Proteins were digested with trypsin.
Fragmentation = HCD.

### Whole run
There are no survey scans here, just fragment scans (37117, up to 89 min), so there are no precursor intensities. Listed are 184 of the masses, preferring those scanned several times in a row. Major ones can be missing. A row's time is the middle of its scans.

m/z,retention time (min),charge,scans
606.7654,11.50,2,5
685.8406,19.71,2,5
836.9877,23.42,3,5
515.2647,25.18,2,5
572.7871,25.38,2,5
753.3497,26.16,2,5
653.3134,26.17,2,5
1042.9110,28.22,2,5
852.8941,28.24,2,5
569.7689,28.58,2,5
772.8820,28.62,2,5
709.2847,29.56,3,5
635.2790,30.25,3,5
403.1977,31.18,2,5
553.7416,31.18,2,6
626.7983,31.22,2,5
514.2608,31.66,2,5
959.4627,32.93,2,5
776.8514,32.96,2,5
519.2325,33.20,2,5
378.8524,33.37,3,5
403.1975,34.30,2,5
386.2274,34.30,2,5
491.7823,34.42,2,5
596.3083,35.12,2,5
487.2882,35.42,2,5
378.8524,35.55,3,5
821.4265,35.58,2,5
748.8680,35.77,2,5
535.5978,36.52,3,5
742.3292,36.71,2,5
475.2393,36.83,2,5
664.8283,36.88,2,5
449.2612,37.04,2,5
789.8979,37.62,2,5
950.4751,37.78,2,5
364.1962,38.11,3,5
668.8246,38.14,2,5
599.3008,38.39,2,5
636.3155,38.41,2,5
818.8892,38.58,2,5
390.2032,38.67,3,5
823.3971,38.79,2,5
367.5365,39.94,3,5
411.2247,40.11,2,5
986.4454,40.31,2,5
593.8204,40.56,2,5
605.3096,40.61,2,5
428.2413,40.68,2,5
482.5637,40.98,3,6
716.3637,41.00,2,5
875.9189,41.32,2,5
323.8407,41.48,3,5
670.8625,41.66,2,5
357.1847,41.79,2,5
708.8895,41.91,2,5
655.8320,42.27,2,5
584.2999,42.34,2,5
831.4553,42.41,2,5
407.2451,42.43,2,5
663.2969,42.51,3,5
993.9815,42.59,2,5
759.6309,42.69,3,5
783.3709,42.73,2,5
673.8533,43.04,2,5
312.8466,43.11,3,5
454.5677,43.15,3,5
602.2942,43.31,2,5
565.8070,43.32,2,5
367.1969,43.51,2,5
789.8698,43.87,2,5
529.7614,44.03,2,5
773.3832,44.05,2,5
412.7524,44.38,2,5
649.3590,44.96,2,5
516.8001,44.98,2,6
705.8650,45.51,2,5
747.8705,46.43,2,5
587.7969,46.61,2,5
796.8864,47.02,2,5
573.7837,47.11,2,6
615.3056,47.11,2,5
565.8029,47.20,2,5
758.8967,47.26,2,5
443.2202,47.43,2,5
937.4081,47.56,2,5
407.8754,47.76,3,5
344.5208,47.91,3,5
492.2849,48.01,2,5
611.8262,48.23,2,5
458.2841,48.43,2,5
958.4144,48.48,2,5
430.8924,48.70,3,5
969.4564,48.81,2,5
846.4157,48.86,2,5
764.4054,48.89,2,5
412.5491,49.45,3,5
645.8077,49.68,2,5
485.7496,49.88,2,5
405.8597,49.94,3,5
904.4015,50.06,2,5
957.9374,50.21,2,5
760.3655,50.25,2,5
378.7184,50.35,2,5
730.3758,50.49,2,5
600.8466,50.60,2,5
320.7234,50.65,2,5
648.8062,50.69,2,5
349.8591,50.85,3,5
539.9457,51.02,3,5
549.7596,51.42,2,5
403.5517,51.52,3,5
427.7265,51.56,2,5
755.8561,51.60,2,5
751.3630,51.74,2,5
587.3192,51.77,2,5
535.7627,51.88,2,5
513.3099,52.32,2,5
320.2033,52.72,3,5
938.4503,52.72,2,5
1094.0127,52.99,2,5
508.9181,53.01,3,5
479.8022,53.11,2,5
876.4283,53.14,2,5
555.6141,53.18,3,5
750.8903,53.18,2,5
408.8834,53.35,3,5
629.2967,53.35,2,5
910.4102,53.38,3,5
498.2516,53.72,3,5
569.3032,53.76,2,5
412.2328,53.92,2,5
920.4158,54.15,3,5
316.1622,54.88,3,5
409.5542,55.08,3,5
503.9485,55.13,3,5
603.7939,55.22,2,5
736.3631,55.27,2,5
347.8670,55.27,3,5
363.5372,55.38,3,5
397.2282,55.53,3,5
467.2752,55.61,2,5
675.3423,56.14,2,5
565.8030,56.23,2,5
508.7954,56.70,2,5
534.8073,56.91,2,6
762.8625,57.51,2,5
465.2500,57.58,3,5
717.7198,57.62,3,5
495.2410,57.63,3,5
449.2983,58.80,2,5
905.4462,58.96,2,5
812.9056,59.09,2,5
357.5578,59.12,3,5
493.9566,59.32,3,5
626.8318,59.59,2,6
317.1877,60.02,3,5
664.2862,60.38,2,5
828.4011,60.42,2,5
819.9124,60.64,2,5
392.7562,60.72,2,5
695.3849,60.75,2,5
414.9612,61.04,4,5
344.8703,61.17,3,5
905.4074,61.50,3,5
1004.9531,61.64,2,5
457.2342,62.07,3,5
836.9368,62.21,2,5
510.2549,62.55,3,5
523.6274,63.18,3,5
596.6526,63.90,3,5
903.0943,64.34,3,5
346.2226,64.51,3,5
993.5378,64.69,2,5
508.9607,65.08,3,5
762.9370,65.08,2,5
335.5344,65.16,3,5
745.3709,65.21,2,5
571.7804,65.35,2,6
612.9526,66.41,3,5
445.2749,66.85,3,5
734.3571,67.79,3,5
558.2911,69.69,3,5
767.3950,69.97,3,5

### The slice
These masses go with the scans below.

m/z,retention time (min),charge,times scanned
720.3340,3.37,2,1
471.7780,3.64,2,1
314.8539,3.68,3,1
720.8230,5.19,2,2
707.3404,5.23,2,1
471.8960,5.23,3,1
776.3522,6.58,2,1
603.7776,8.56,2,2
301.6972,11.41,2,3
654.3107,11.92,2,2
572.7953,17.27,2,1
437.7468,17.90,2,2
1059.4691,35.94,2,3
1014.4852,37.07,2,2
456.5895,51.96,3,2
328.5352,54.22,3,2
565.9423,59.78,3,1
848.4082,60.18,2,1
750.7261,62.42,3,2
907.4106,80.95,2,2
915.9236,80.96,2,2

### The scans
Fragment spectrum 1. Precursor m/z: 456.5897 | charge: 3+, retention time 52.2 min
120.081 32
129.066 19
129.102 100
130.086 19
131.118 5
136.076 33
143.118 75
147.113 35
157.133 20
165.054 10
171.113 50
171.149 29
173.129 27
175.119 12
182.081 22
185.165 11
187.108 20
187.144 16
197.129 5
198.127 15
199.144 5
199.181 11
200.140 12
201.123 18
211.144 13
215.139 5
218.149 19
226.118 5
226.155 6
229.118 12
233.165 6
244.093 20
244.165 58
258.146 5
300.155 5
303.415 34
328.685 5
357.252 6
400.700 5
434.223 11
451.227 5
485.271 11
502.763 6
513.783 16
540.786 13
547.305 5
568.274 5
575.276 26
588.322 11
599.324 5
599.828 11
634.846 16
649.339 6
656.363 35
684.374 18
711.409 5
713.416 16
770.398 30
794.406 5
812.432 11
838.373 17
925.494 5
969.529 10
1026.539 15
Plausible peptides:
#1 VAVEAKNPSDLPK [99%]
Annotation: 129.10: y1-18; 130.09: y1-17; 143.12: a2; 147.11: y1; 171.11: b2; 226.16: y2-18; 244.17: y2; 300.16: internal AVE; 328.69: y6(2+); 357.25: y3; 485.27: y9(2+); 540.79: y10-18(2+); 599.32: y11(2+); 634.85: y12(2+); 656.36: y6; 770.40: y7; 969.53: y9

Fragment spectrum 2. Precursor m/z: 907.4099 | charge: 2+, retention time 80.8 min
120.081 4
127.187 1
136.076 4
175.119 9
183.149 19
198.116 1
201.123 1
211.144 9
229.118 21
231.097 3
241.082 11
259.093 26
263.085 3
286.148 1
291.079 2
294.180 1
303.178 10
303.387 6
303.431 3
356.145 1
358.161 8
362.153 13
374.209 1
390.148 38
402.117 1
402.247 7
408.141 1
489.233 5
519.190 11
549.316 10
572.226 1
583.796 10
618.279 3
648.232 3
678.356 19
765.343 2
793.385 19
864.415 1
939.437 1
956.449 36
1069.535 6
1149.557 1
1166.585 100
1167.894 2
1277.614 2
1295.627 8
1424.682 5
Plausible peptides:
#1 C[+39.9949]FVEEPIYDEFVQR [75%]
Annotation: 120.08: immonium F; 136.08: immonium Y; 175.12: y1; 183.15: internal PI-28; 201.12: internal VE-28; 211.14: internal PI; 229.12: internal VE; 231.10: internal EE-28; 241.08: internal EE-18; 259.09: internal EE; 263.09: a2; 286.15: y2-17; 291.08: b2; 303.18: y2; 356.15: internal EEP; 358.16: internal VEE; 362.15: a3; 374.21: internal PIY; 390.15: b3; 402.25: y3; 408.14: internal YDE; 489.23: internal PIYD; 519.19: b4; 549.32: y4; 583.80: y9(2+); 618.28: internal PIYDE; 648.23: b5; 678.36: y5; 765.34: internal PIYDEF; 793.39: y6; 956.45: y7; 1069.54: y8; 1149.56: y9-17; 1166.59: y9; 1277.61: y10-18; 1295.63: y10; 1424.68: y11

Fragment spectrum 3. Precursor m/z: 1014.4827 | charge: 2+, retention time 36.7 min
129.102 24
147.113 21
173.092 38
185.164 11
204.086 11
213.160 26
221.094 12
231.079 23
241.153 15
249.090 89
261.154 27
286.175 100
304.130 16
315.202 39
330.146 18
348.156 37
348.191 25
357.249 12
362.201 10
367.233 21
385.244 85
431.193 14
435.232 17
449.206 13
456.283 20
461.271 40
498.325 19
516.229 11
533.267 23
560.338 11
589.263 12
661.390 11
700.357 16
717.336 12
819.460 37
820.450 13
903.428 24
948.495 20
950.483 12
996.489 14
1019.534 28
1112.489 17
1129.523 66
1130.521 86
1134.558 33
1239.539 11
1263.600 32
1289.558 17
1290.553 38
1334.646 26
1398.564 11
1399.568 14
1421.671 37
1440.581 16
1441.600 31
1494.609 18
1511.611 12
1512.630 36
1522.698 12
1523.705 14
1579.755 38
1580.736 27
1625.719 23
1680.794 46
Plausible peptides:
#1 M[+15.9949]TVTGTSAEDAEGTTVLSNK [90%]
Annotation: 129.10: y1-18; 147.11: y1; 221.09: a2; 231.08: b2-18; 249.09: b2; 261.15: y2; 330.15: b3-18; 348.16: b3; 348.19: y3; 431.19: b4-18; 449.21: b4; 461.27: y4; 560.34: y5; 589.26: b6-18; 661.39: y6; 819.46: y8; 948.50: y9; 1019.53: y10; 1134.56: y11; 1263.60: y12; 1334.65: y13; 1421.67: y14; 1522.70: y15; 1523.71: y15 M+1; 1579.76: y16

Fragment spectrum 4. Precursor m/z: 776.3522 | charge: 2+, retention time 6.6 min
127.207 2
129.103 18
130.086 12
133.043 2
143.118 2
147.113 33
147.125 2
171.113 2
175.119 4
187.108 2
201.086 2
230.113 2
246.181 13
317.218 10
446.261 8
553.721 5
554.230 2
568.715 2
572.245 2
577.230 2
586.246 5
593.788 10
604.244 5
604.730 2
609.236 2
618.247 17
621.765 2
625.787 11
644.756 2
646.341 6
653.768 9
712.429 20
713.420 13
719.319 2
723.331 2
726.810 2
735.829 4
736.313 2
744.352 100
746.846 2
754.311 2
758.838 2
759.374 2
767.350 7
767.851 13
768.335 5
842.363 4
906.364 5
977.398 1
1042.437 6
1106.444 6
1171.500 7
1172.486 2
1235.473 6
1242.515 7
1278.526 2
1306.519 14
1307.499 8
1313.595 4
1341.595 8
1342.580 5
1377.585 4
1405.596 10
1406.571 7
Plausible peptides:
#1 VSDM[+15.9949]GREDAEEAVK [99%]
Annotation: 129.10: y1-18; 130.09: y1-17; 143.12: internal AV-28; 147.11: y1; 171.11: internal AV; 187.11: b2; 201.09: internal AE; 246.18: y2; 317.22: y3; 446.26: y4; 553.72: b10(2+); 593.79: y11-64(2+); 609.24: b11-18(2+); 618.25: b11(2+); 625.79: y11(2+); 644.76: b12-18(2+); 646.34: y6; 653.77: b12(2+); 726.81: y13(2+); 744.35: prec-64(2+); 767.35: prec-18(2+); 767.85: prec-18(2+) M+1; 842.36: b8-64; 906.36: b8; 977.40: b9; 1042.44: b10-64; 1106.44: b10; 1235.47: b11; 1242.52: b12-64; 1278.53: a12; 1306.52: b12; 1341.60: b13-64; 1405.60: b13

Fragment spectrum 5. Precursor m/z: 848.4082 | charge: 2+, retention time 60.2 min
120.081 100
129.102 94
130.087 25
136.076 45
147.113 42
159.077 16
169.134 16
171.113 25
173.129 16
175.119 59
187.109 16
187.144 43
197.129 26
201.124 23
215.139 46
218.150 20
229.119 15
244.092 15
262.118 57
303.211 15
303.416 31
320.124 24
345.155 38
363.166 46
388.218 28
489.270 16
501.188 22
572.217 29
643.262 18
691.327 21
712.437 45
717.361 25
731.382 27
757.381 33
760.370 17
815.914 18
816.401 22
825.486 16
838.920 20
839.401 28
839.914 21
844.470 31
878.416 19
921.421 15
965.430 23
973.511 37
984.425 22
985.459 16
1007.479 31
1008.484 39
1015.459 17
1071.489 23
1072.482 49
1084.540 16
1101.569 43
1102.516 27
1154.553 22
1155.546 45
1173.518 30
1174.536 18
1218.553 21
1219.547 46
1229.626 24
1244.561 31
Plausible peptides:
#1 FDGFQQELNANEKR [99%]
Annotation: 120.08: immonium F; 175.12: y1; 303.21: y2; 320.12: b3; 717.36: y12(2+); 731.38: y6; 839.40: prec-18(2+); 844.47: y7; 965.43: b8; 973.51: y8; 1084.54: y9-17; 1101.57: y9; 1229.63: y10

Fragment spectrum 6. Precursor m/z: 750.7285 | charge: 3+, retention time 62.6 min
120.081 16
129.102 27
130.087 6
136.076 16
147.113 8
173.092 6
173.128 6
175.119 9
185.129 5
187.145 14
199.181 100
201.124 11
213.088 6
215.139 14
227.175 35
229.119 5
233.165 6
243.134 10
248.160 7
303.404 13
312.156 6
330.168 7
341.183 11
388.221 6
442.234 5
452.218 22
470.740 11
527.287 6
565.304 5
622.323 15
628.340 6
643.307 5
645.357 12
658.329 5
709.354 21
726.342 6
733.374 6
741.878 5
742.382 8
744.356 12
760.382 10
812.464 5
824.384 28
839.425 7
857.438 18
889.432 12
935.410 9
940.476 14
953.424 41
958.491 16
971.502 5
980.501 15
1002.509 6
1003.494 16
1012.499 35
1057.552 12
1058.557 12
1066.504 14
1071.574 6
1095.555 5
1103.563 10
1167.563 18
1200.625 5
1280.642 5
Plausible peptides:
#1 IIPDKTNSTLTIEDSGIGM[+15.9949]TK [90%]
Annotation: 129.10: y1-18; 130.09: y1-17; 147.11: y1; 187.15: internal TL-28; 199.18: a2; 213.09: internal PD; 215.14: internal TL; 227.18: b2; 243.13: internal IE; 248.16: y2; 341.18: internal PDK; 388.22: y4-64; 442.23: internal PDKT; 452.22: y4; 565.30: y5; 622.32: y6; 643.31: internal PDKTNS; 645.36: y7-64; 709.35: y7; 760.38: y8-64; 824.38: y8; 889.43: y9-64; 935.41: y9-18; 953.42: y9; 980.50: y19-64(2+); 1002.51: y10-64; 1003.49: y19-18(2+); 1012.50: y19(2+); 1066.50: y10; 1103.56: y11-64; 1167.56: y11; 1280.64: y12

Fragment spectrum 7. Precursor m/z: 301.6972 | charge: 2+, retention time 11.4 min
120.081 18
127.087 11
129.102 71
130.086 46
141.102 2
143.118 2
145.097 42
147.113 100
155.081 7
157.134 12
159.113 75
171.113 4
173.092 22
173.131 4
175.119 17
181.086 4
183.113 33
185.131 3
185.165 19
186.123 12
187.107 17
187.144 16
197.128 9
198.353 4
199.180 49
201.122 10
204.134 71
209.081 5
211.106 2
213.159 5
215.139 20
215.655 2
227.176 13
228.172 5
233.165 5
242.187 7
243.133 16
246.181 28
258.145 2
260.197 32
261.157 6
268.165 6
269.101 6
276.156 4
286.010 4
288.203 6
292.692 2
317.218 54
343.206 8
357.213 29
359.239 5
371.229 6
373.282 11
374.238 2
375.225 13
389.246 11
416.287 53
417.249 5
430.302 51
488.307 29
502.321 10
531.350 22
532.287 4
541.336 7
Plausible peptides: not identified

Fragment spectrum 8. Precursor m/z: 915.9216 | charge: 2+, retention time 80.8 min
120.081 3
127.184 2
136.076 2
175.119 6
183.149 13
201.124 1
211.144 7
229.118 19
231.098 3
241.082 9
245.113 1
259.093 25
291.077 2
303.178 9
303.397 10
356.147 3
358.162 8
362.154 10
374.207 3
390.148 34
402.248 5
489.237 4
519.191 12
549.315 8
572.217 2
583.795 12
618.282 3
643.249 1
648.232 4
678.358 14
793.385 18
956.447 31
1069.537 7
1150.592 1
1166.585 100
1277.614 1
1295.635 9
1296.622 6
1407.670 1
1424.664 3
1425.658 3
Plausible peptides:
#1 C[+57.0215]FVEEPIYDEFVQR [99%]
Annotation: 120.08: immonium F; 136.08: immonium Y; 175.12: y1; 183.15: internal PI-28; 201.12: internal VE-28; 211.14: internal PI; 229.12: internal VE; 231.10: internal EE-28; 241.08: internal EE-18; 259.09: internal EE; 303.18: y2; 356.15: internal EEP; 358.16: internal VEE; 374.21: internal PIY; 402.25: y3; 489.24: internal PIYD; 549.32: y4; 583.80: y9(2+); 618.28: internal PIYDE; 678.36: y5; 793.39: y6; 956.45: y7; 1069.54: y8; 1166.59: y9; 1277.61: y10-18; 1295.64: y10; 1424.66: y11; 1425.66: y11 M+1

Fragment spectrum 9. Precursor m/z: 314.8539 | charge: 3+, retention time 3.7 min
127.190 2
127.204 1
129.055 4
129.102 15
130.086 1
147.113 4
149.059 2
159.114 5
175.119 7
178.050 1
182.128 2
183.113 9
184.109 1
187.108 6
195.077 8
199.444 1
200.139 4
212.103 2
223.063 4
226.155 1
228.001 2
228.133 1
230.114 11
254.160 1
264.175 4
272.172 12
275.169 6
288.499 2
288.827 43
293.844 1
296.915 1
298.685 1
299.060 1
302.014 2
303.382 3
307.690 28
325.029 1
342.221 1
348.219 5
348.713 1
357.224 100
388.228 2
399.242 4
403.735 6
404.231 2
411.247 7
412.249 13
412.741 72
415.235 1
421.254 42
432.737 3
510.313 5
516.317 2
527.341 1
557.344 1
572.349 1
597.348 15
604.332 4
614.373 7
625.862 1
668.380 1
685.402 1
Plausible peptides:
#1 TQVSVRPR [99%]
Annotation: 159.11: internal VS-28; 175.12: y1; 187.11: internal VS; 200.14: internal QV-28; 212.10: b2-18; 228.13: internal QV; 230.11: b2; 254.16: y2-18; 264.18: y4(2+); 272.17: y2; 298.69: y5-18(2+); 307.69: y5(2+); 348.22: y6-18(2+); 348.71: y6-17(2+); 357.22: y6(2+); 411.25: y3-17; 412.25: y7-18(2+); 412.74: y7-17(2+); 421.25: y7(2+); 510.31: y4-17; 527.34: y4; 597.35: y5-17; 614.37: y5

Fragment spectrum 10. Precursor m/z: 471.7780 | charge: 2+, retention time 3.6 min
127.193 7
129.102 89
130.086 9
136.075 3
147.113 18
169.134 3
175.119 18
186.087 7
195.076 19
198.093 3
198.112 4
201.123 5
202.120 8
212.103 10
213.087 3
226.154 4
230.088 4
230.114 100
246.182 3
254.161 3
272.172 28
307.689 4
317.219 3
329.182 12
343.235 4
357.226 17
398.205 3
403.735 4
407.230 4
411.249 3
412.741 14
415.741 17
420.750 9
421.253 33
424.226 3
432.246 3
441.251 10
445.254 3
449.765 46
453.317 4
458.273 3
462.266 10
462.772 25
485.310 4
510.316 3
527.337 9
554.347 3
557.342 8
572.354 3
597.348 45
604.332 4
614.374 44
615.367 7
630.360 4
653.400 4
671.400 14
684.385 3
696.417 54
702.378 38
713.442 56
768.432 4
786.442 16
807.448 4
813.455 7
Same neutral mass as scan 9, at another charge and at about the same time. Recurring here: scan 9's b2, y1, y2, y4, y5, y5(2+), y6(2+) and y7(2+).
Plausible peptides:
#1 TQVSVRPR [99%]
Annotation: 175.12: y1; 202.12: a2; 212.10: b2-18; 213.09: b2-17; 230.11: b2; 254.16: y2-18; 272.17: y2; 307.69: y5(2+); 329.18: b3; 357.23: y6(2+); 398.21: b4-18; 411.25: y3-17; 412.74: y7-17(2+); 421.25: y7(2+); 462.77: prec-18(2+); 510.32: y4-17; 527.34: y4; 597.35: y5-17; 614.37: y5; 696.42: y6-17; 713.44: y6; 768.43: b7

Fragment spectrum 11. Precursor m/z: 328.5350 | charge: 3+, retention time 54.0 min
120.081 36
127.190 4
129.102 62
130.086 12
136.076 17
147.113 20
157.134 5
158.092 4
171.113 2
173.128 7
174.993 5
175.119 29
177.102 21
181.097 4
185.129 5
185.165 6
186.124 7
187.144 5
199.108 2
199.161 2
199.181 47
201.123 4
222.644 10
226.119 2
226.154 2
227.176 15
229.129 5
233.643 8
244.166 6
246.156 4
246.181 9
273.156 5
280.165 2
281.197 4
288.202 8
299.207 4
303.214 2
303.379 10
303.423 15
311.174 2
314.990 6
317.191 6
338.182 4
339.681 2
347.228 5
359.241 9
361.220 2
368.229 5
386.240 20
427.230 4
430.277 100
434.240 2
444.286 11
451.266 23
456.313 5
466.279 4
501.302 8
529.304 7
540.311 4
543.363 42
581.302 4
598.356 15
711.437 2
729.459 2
Plausible peptides:
#1 SGKLPGPTVK [99%]
Annotation: 129.10: y1-18; 130.09: y1-17; 147.11: y1; 222.64: y4(2+); 246.18: y2; 273.16: b3; 347.23: y3; 368.23: b4-18; 386.24: b4; 444.29: y4; 501.30: y5; 540.31: b6; 598.36: y6; 711.44: y7

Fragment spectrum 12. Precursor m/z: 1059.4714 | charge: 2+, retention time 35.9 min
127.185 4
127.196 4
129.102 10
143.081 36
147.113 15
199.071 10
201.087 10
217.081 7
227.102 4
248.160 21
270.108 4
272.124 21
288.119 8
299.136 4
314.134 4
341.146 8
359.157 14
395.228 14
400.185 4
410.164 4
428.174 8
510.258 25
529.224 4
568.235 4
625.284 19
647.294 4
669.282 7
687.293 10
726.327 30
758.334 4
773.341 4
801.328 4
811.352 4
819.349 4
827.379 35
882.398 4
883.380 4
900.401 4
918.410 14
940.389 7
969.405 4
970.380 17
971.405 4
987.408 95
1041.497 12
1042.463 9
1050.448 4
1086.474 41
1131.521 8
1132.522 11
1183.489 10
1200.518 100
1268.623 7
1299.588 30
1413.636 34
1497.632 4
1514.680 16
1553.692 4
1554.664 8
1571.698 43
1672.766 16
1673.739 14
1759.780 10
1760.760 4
Plausible peptides:
#1 AAESSTGTNVNVC[+57.0215]TTDDFTK [99%]
Annotation: 129.10: y1-18; 143.08: b2; 147.11: y1; 199.07: internal ES-18; 201.09: internal AE; 217.08: internal ES; 248.16: y2; 270.11: internal AES-18; 272.12: b3; 288.12: internal AES; 341.15: b4-18; 359.16: b4; 395.23: y3; 428.17: b5-18; 510.26: y4; 529.22: b6-18; 625.28: y5; 687.29: b8-18; 726.33: y6; 819.35: b9; 827.38: y7; 900.40: b10-18; 918.41: b10; 969.41: y8-18; 970.38: y8-17; 987.41: y8; 1086.47: y9; 1131.52: b12; 1183.49: y10-17; 1200.52: y10; 1299.59: y11; 1413.64: y12; 1514.68: y13; 1553.69: y14-18; 1554.66: y14-17; 1571.70: y14; 1759.78: y16

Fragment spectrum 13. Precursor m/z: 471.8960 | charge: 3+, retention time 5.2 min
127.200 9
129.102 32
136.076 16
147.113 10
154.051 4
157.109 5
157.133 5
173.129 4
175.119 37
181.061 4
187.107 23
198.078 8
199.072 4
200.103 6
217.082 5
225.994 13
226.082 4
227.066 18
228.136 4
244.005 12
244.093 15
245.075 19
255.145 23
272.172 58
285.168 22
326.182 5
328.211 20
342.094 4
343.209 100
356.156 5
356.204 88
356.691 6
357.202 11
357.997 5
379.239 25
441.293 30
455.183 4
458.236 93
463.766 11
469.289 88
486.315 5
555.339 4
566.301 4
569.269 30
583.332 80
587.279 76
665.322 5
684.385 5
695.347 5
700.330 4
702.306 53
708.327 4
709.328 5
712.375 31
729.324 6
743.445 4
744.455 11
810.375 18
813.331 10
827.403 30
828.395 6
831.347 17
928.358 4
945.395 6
Plausible peptides:
#1 RQALNEDEDAPR [99%]
Annotation: 157.11: y1-18; 175.12: y1; 200.10: internal QA; 217.08: internal ED-28; 226.08: internal NE-18; 227.07: internal ED-18; 228.14: internal LN; 244.09: internal NE; 245.08: internal ED; 255.15: y2-17; 272.17: y2; 285.17: b2; 326.18: y3-17; 328.21: a3; 343.21: y3; 356.20: b3; 356.69: b6(2+); 441.29: a4; 458.24: y4; 469.29: b4; 555.34: a5; 566.30: b5-17; 569.27: y5-18; 583.33: b5; 587.28: y5; 695.35: b6-17; 702.31: y6; 712.38: b6; 810.38: b7-17; 813.33: y7-18; 827.40: b7; 831.35: y7; 928.36: y8-17; 945.40: y8

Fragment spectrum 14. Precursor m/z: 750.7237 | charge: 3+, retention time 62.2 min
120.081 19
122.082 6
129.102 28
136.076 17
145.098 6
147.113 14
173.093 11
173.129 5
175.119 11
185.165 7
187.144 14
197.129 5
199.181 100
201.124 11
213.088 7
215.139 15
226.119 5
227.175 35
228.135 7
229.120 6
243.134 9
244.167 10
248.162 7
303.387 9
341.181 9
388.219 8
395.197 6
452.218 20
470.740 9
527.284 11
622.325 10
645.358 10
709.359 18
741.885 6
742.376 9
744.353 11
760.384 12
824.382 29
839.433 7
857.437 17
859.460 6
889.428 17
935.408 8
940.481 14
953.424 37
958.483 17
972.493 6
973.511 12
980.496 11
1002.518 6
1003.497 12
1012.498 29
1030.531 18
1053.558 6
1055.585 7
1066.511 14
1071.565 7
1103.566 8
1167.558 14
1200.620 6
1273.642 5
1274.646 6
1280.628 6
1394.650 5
Same precursor as scan 6 and at about the same time. The peaks in common include that scan's y4, y6, y7, y8, y9, y10, y11 and y19(2+).
Plausible peptides:
#1 IIPDKTNSTLTIEDSGIGM[+15.9949]TK [99%]
Annotation: 129.10: y1-18; 147.11: y1; 187.14: internal TL-28; 197.13: internal TL-18; 199.18: a2; 213.09: internal PD; 215.14: internal TL; 227.18: b2; 228.14: internal GIG; 243.13: internal IE; 248.16: y2; 341.18: internal PDK; 388.22: y4-64; 395.20: y3; 452.22: y4; 622.33: y6; 645.36: y7-64; 709.36: y7; 760.38: y8-64; 824.38: y8; 889.43: y9-64; 935.41: y9-18; 953.42: y9; 980.50: y19-64(2+); 1002.52: y10-64; 1003.50: y19-18(2+); 1012.50: y19(2+); 1066.51: y10; 1103.57: y11-64; 1167.56: y11

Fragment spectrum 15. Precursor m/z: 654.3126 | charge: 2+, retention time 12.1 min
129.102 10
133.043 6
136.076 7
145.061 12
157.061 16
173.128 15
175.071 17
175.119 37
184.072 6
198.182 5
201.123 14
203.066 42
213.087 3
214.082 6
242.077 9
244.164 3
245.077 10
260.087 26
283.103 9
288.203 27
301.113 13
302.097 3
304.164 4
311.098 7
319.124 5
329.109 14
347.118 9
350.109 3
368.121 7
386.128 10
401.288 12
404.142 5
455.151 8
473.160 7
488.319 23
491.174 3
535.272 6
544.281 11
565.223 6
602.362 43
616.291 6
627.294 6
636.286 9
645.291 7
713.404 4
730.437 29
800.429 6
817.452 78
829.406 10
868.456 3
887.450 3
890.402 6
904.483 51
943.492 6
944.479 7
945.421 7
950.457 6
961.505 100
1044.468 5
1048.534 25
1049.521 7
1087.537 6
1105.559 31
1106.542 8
Plausible peptides:
#1 SDGSGSSQNSILR [99%]
Annotation: 145.06: internal GS; 173.13: internal SI-28; 175.07: a2; 175.12: y1; 201.12: internal SI; 203.07: b2; 242.08: b3-18; 260.09: b3; 288.20: y2; 319.12: a4; 329.11: b4-18; 347.12: b4; 386.13: b5-18; 401.29: y3; 404.14: b5; 473.16: b6-18; 488.32: y4; 491.17: b6; 544.28: y11-18(2+); 602.36: y5; 800.43: y7-17; 817.45: y7; 887.45: y8-17; 904.48: y8; 943.49: y9-18; 944.48: y9-17; 961.51: y9; 1048.53: y10; 1105.56: y11

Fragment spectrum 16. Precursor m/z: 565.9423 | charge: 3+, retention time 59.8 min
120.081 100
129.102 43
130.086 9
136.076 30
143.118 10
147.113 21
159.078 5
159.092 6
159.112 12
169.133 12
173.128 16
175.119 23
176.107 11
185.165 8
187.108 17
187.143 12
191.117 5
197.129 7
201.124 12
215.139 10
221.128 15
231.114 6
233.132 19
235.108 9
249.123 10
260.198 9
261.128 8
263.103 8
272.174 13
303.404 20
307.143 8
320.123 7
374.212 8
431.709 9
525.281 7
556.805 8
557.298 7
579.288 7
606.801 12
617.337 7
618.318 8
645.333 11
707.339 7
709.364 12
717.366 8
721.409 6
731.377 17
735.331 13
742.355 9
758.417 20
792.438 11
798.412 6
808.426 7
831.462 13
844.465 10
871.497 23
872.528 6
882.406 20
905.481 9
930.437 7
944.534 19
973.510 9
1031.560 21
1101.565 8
Same neutral mass as scan 5, at another charge and at about the same time. The peaks in common include that scan's b3, y1, y6, y7, y8, y9 and y12(2+).
Plausible peptides:
#1 FDGFQQELNANEKR [99%]
Annotation: 120.08: immonium F; 175.12: y1; 235.11: a2; 263.10: b2; 320.12: b3; 606.80: y10-17(2+); 617.34: y5; 717.37: y12(2+); 731.38: y6; 844.47: y7; 973.51: y8; 1101.57: y9

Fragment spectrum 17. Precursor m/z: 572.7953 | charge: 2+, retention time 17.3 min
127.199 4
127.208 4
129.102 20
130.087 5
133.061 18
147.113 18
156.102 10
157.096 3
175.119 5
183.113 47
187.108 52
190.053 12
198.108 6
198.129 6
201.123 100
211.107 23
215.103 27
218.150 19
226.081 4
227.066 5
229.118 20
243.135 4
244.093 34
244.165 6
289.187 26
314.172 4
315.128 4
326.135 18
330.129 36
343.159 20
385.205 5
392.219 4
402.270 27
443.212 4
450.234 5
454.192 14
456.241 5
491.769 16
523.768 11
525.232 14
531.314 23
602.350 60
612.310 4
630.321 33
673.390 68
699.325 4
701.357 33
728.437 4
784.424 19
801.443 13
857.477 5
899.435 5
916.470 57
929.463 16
Plausible peptides:
#1 EVDQAAELAAK [99%]
Annotation: 129.10: y1-18; 130.09: y1-17; 147.11: y1; 187.11: internal VD-28; 201.12: a2; 211.11: b2-18; 215.10: internal VD; 218.15: y2; 229.12: b2; 243.14: internal EL; 244.09: internal DQ; 289.19: y3; 314.17: internal AEL; 315.13: internal DQA; 326.14: b3-18; 343.16: internal VDQ; 385.21: internal AAEL; 392.22: y8-18(2+); 402.27: y4; 454.19: b4-18; 525.23: b5-18; 531.31: y5; 602.35: y6; 673.39: y7; 784.42: y8-17; 801.44: y8; 899.44: y9-17; 916.47: y9

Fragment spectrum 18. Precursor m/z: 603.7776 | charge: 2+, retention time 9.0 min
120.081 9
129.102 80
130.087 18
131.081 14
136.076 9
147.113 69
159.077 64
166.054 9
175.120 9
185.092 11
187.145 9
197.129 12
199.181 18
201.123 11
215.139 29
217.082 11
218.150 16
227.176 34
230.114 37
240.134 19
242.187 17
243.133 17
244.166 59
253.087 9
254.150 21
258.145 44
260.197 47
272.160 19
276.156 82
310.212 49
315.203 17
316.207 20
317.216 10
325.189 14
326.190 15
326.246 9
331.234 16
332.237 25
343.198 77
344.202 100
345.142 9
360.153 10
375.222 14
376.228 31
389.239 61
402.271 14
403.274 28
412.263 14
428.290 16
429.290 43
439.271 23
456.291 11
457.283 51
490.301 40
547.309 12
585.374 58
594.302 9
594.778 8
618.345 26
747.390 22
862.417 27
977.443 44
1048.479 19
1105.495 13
Plausible peptides:
#1 TGADDEATEVAK [99%]
Annotation: 129.10: y1-18; 130.09: y1-17; 131.08: a2; 147.11: y1; 159.08: b2; 201.12: y2-17; 218.15: y2; 230.11: b3; 317.22: y3; 345.14: b4; 547.31: y5; 594.78: prec-18(2+); 618.35: y6; 747.39: y7; 862.42: y8; 977.44: y9; 1048.48: y10; 1105.50: y11

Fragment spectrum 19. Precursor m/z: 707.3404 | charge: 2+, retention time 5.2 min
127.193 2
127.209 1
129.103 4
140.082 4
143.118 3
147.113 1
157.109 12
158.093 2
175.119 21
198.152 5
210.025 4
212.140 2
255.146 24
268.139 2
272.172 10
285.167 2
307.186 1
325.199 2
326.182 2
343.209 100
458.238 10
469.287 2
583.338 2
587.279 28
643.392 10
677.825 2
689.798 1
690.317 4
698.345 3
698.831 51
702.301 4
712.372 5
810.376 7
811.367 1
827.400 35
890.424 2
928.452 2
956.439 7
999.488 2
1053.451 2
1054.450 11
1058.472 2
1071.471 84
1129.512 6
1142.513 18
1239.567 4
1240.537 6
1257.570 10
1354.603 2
Same neutral mass as scan 13, in a different charge state and at about the same time. Recurring here: scan 13's b6, b7, y1, y2, y3, y4, y5 and y6.
Plausible peptides:
#1 RQALNEDEDAPR [99%]
Annotation: 157.11: y1-18; 158.09: y1-17; 175.12: y1; 255.15: y2-17; 268.14: b2-17; 272.17: y2; 285.17: b2; 325.20: y3-18; 326.18: y3-17; 343.21: y3; 458.24: y4; 469.29: b4; 583.34: b5; 587.28: y5; 698.83: prec-17(2+); 702.30: y6; 712.37: b6; 810.38: b7-17; 827.40: b7; 928.45: a8; 956.44: b8; 1053.45: b9-18; 1054.45: b9-17; 1058.47: y9; 1071.47: b9; 1129.51: y10; 1142.51: b10; 1239.57: b11; 1240.54: y11-17; 1257.57: y11

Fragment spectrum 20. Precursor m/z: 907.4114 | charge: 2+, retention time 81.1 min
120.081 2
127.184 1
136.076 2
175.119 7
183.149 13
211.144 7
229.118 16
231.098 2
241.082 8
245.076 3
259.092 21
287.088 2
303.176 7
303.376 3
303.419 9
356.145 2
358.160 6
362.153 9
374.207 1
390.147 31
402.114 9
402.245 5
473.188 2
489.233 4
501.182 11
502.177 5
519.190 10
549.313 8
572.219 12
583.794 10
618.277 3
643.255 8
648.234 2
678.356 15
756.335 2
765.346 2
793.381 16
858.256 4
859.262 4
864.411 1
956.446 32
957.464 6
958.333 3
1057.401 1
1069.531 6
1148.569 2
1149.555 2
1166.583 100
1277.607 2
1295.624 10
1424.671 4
Relative to scan 8, this peptide measures about 17.02 Da lighter. Recurring here: scan 8's y5, y6, y7, y8, y9, y9(2+), y10 and y11.
Plausible peptides:
#1 C[+39.9949]FVEEPIYDEFVQR [70%]
Annotation: 120.08: immonium F; 136.08: immonium Y; 175.12: y1; 183.15: internal PI-28; 211.14: internal PI; 229.12: internal VE; 231.10: internal EE-28; 241.08: internal EE-18; 245.08: internal DE; 259.09: internal EE; 303.18: y2; 356.15: internal EEP; 358.16: internal VEE; 362.15: a3; 374.21: internal PIY; 390.15: b3; 402.25: y3; 489.23: internal PIYD; 501.18: b4-18; 519.19: b4; 549.31: y4; 583.79: y9(2+); 618.28: internal PIYDE; 648.23: b5; 678.36: y5; 765.35: internal PIYDEF; 793.38: y6; 956.45: y7; 1069.53: y8; 1148.57: y9-18; 1149.56: y9-17; 1166.58: y9; 1277.61: y10-18; 1295.62: y10; 1424.67: y11

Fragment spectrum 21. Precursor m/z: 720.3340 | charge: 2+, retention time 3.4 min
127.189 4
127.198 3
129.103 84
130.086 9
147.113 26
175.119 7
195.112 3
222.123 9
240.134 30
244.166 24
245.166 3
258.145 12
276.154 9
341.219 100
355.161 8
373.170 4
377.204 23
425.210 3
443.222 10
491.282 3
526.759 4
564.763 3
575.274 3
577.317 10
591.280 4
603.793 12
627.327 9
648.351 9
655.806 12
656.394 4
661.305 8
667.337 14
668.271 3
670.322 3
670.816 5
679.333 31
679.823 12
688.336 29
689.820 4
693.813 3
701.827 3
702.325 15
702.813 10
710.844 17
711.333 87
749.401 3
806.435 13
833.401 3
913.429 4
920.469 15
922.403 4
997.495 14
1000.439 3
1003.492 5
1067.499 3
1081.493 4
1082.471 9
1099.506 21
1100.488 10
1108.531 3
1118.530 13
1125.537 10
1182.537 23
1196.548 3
Plausible peptides:
#1 EKDM[+15.9949]NGTASITEK [90%]
Annotation: 129.10: y1-18; 130.09: y1-17; 147.11: y1; 240.13: b2-18; 258.15: b2; 276.15: y2; 355.16: b3-18; 373.17: b3; 377.20: y3; 577.32: y5; 648.35: y6; 655.81: y12(2+); 688.34: prec-64(2+); 711.33: prec-18(2+); 749.40: y7; 806.44: y8; 920.47: y9; 1067.50: y10; 1118.53: y11-64; 1182.54: y11

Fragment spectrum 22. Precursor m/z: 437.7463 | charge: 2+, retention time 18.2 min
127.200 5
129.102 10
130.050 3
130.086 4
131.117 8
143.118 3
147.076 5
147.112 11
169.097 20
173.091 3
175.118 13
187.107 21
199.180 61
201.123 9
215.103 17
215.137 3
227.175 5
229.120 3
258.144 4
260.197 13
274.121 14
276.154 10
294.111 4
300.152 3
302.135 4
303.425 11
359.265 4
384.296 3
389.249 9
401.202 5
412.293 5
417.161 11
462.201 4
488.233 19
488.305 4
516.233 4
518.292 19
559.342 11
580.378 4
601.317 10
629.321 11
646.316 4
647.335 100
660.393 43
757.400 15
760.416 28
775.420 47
Plausible peptides:
#1 VDTAEVLK [99%]
Annotation: 129.10: y1-18; 130.09: y1-17; 147.11: y1; 187.11: a2; 215.10: b2; 260.20: y2; 302.14: internal TAE; 359.27: y3; 401.20: internal TAEV; 417.16: internal DTAE; 488.23: a5; 488.31: y4; 516.23: b5; 559.34: y5; 660.39: y6; 775.42: y7

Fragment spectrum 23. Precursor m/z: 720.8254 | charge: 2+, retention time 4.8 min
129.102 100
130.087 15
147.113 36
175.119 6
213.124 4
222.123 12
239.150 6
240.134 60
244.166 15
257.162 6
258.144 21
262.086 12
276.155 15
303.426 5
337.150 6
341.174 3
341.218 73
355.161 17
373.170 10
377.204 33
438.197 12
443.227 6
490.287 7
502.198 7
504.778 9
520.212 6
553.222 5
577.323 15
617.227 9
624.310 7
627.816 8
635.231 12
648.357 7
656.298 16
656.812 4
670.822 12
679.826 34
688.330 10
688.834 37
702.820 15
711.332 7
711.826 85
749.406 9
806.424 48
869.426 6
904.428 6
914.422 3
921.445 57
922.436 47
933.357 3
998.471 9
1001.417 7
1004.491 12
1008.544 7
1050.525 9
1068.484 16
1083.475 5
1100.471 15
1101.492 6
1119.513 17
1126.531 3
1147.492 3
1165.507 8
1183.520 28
Compared with scan 21, this peptide measures about 0.98 Da heavier. Recurring here: scan 21's b3, y1, y2, y3, y5, y6, y7 and y8. Moved by the same mass, divided by the ion's charge: that scan's y9 to 921.45, y10 to 1068.48, y11 to 1183.52, y12(2+) to 656.30.
Plausible peptides:
#1 EKDM[+15.9949]N[+0.9840]GTASITEK [99%]
Annotation: 129.10: y1-18; 130.09: y1-17; 147.11: y1; 240.13: b2-18; 258.14: b2; 276.16: y2; 355.16: b3-18; 373.17: b3; 377.20: y3; 490.29: y4; 502.20: b4-18; 520.21: b4; 577.32: y5; 617.23: b5-18; 624.31: y12-64(2+); 635.23: b5; 648.36: y6; 656.30: y12(2+); 688.83: prec-64(2+); 711.83: prec-18(2+); 749.41: y7; 806.42: y8; 904.43: y9-17; 921.45: y9; 933.36: b9-18; 1004.49: y10-64; 1068.48: y10; 1119.51: y11-64; 1147.49: b11-18; 1165.51: b11; 1183.52: y11

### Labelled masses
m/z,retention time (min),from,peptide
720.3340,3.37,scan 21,EKDM[+15.9949]NGTASITEK
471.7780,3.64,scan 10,TQVSVRPR
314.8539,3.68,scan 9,TQVSVRPR
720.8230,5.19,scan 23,EKDM[+15.9949]N[+0.9840]GTASITEK
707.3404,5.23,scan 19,RQALNEDEDAPR
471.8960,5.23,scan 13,RQALNEDEDAPR
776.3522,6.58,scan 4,VSDM[+15.9949]GREDAEEAVK
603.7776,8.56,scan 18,TGADDEATEVAK
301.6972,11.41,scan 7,unknown
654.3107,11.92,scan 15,SDGSGSSQNSILR
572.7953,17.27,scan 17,EVDQAAELAAK
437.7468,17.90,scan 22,VDTAEVLK
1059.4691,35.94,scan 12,AAESSTGTNVNVC[+57.0215]TTDDFTK
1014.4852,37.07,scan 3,M[+15.9949]TVTGTSAEDAEGTTVLSNK
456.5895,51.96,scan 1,VAVEAKNPSDLPK
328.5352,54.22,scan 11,SGKLPGPTVK
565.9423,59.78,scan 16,FDGFQQELNANEKR
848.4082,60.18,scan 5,FDGFQQELNANEKR
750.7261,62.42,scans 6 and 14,IIPDKTNSTLTIEDSGIGM[+15.9949]TK
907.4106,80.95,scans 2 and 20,C[+39.9949]FVEEPIYDEFVQR (uncertain)
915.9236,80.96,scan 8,C[+57.0215]FVEEPIYDEFVQR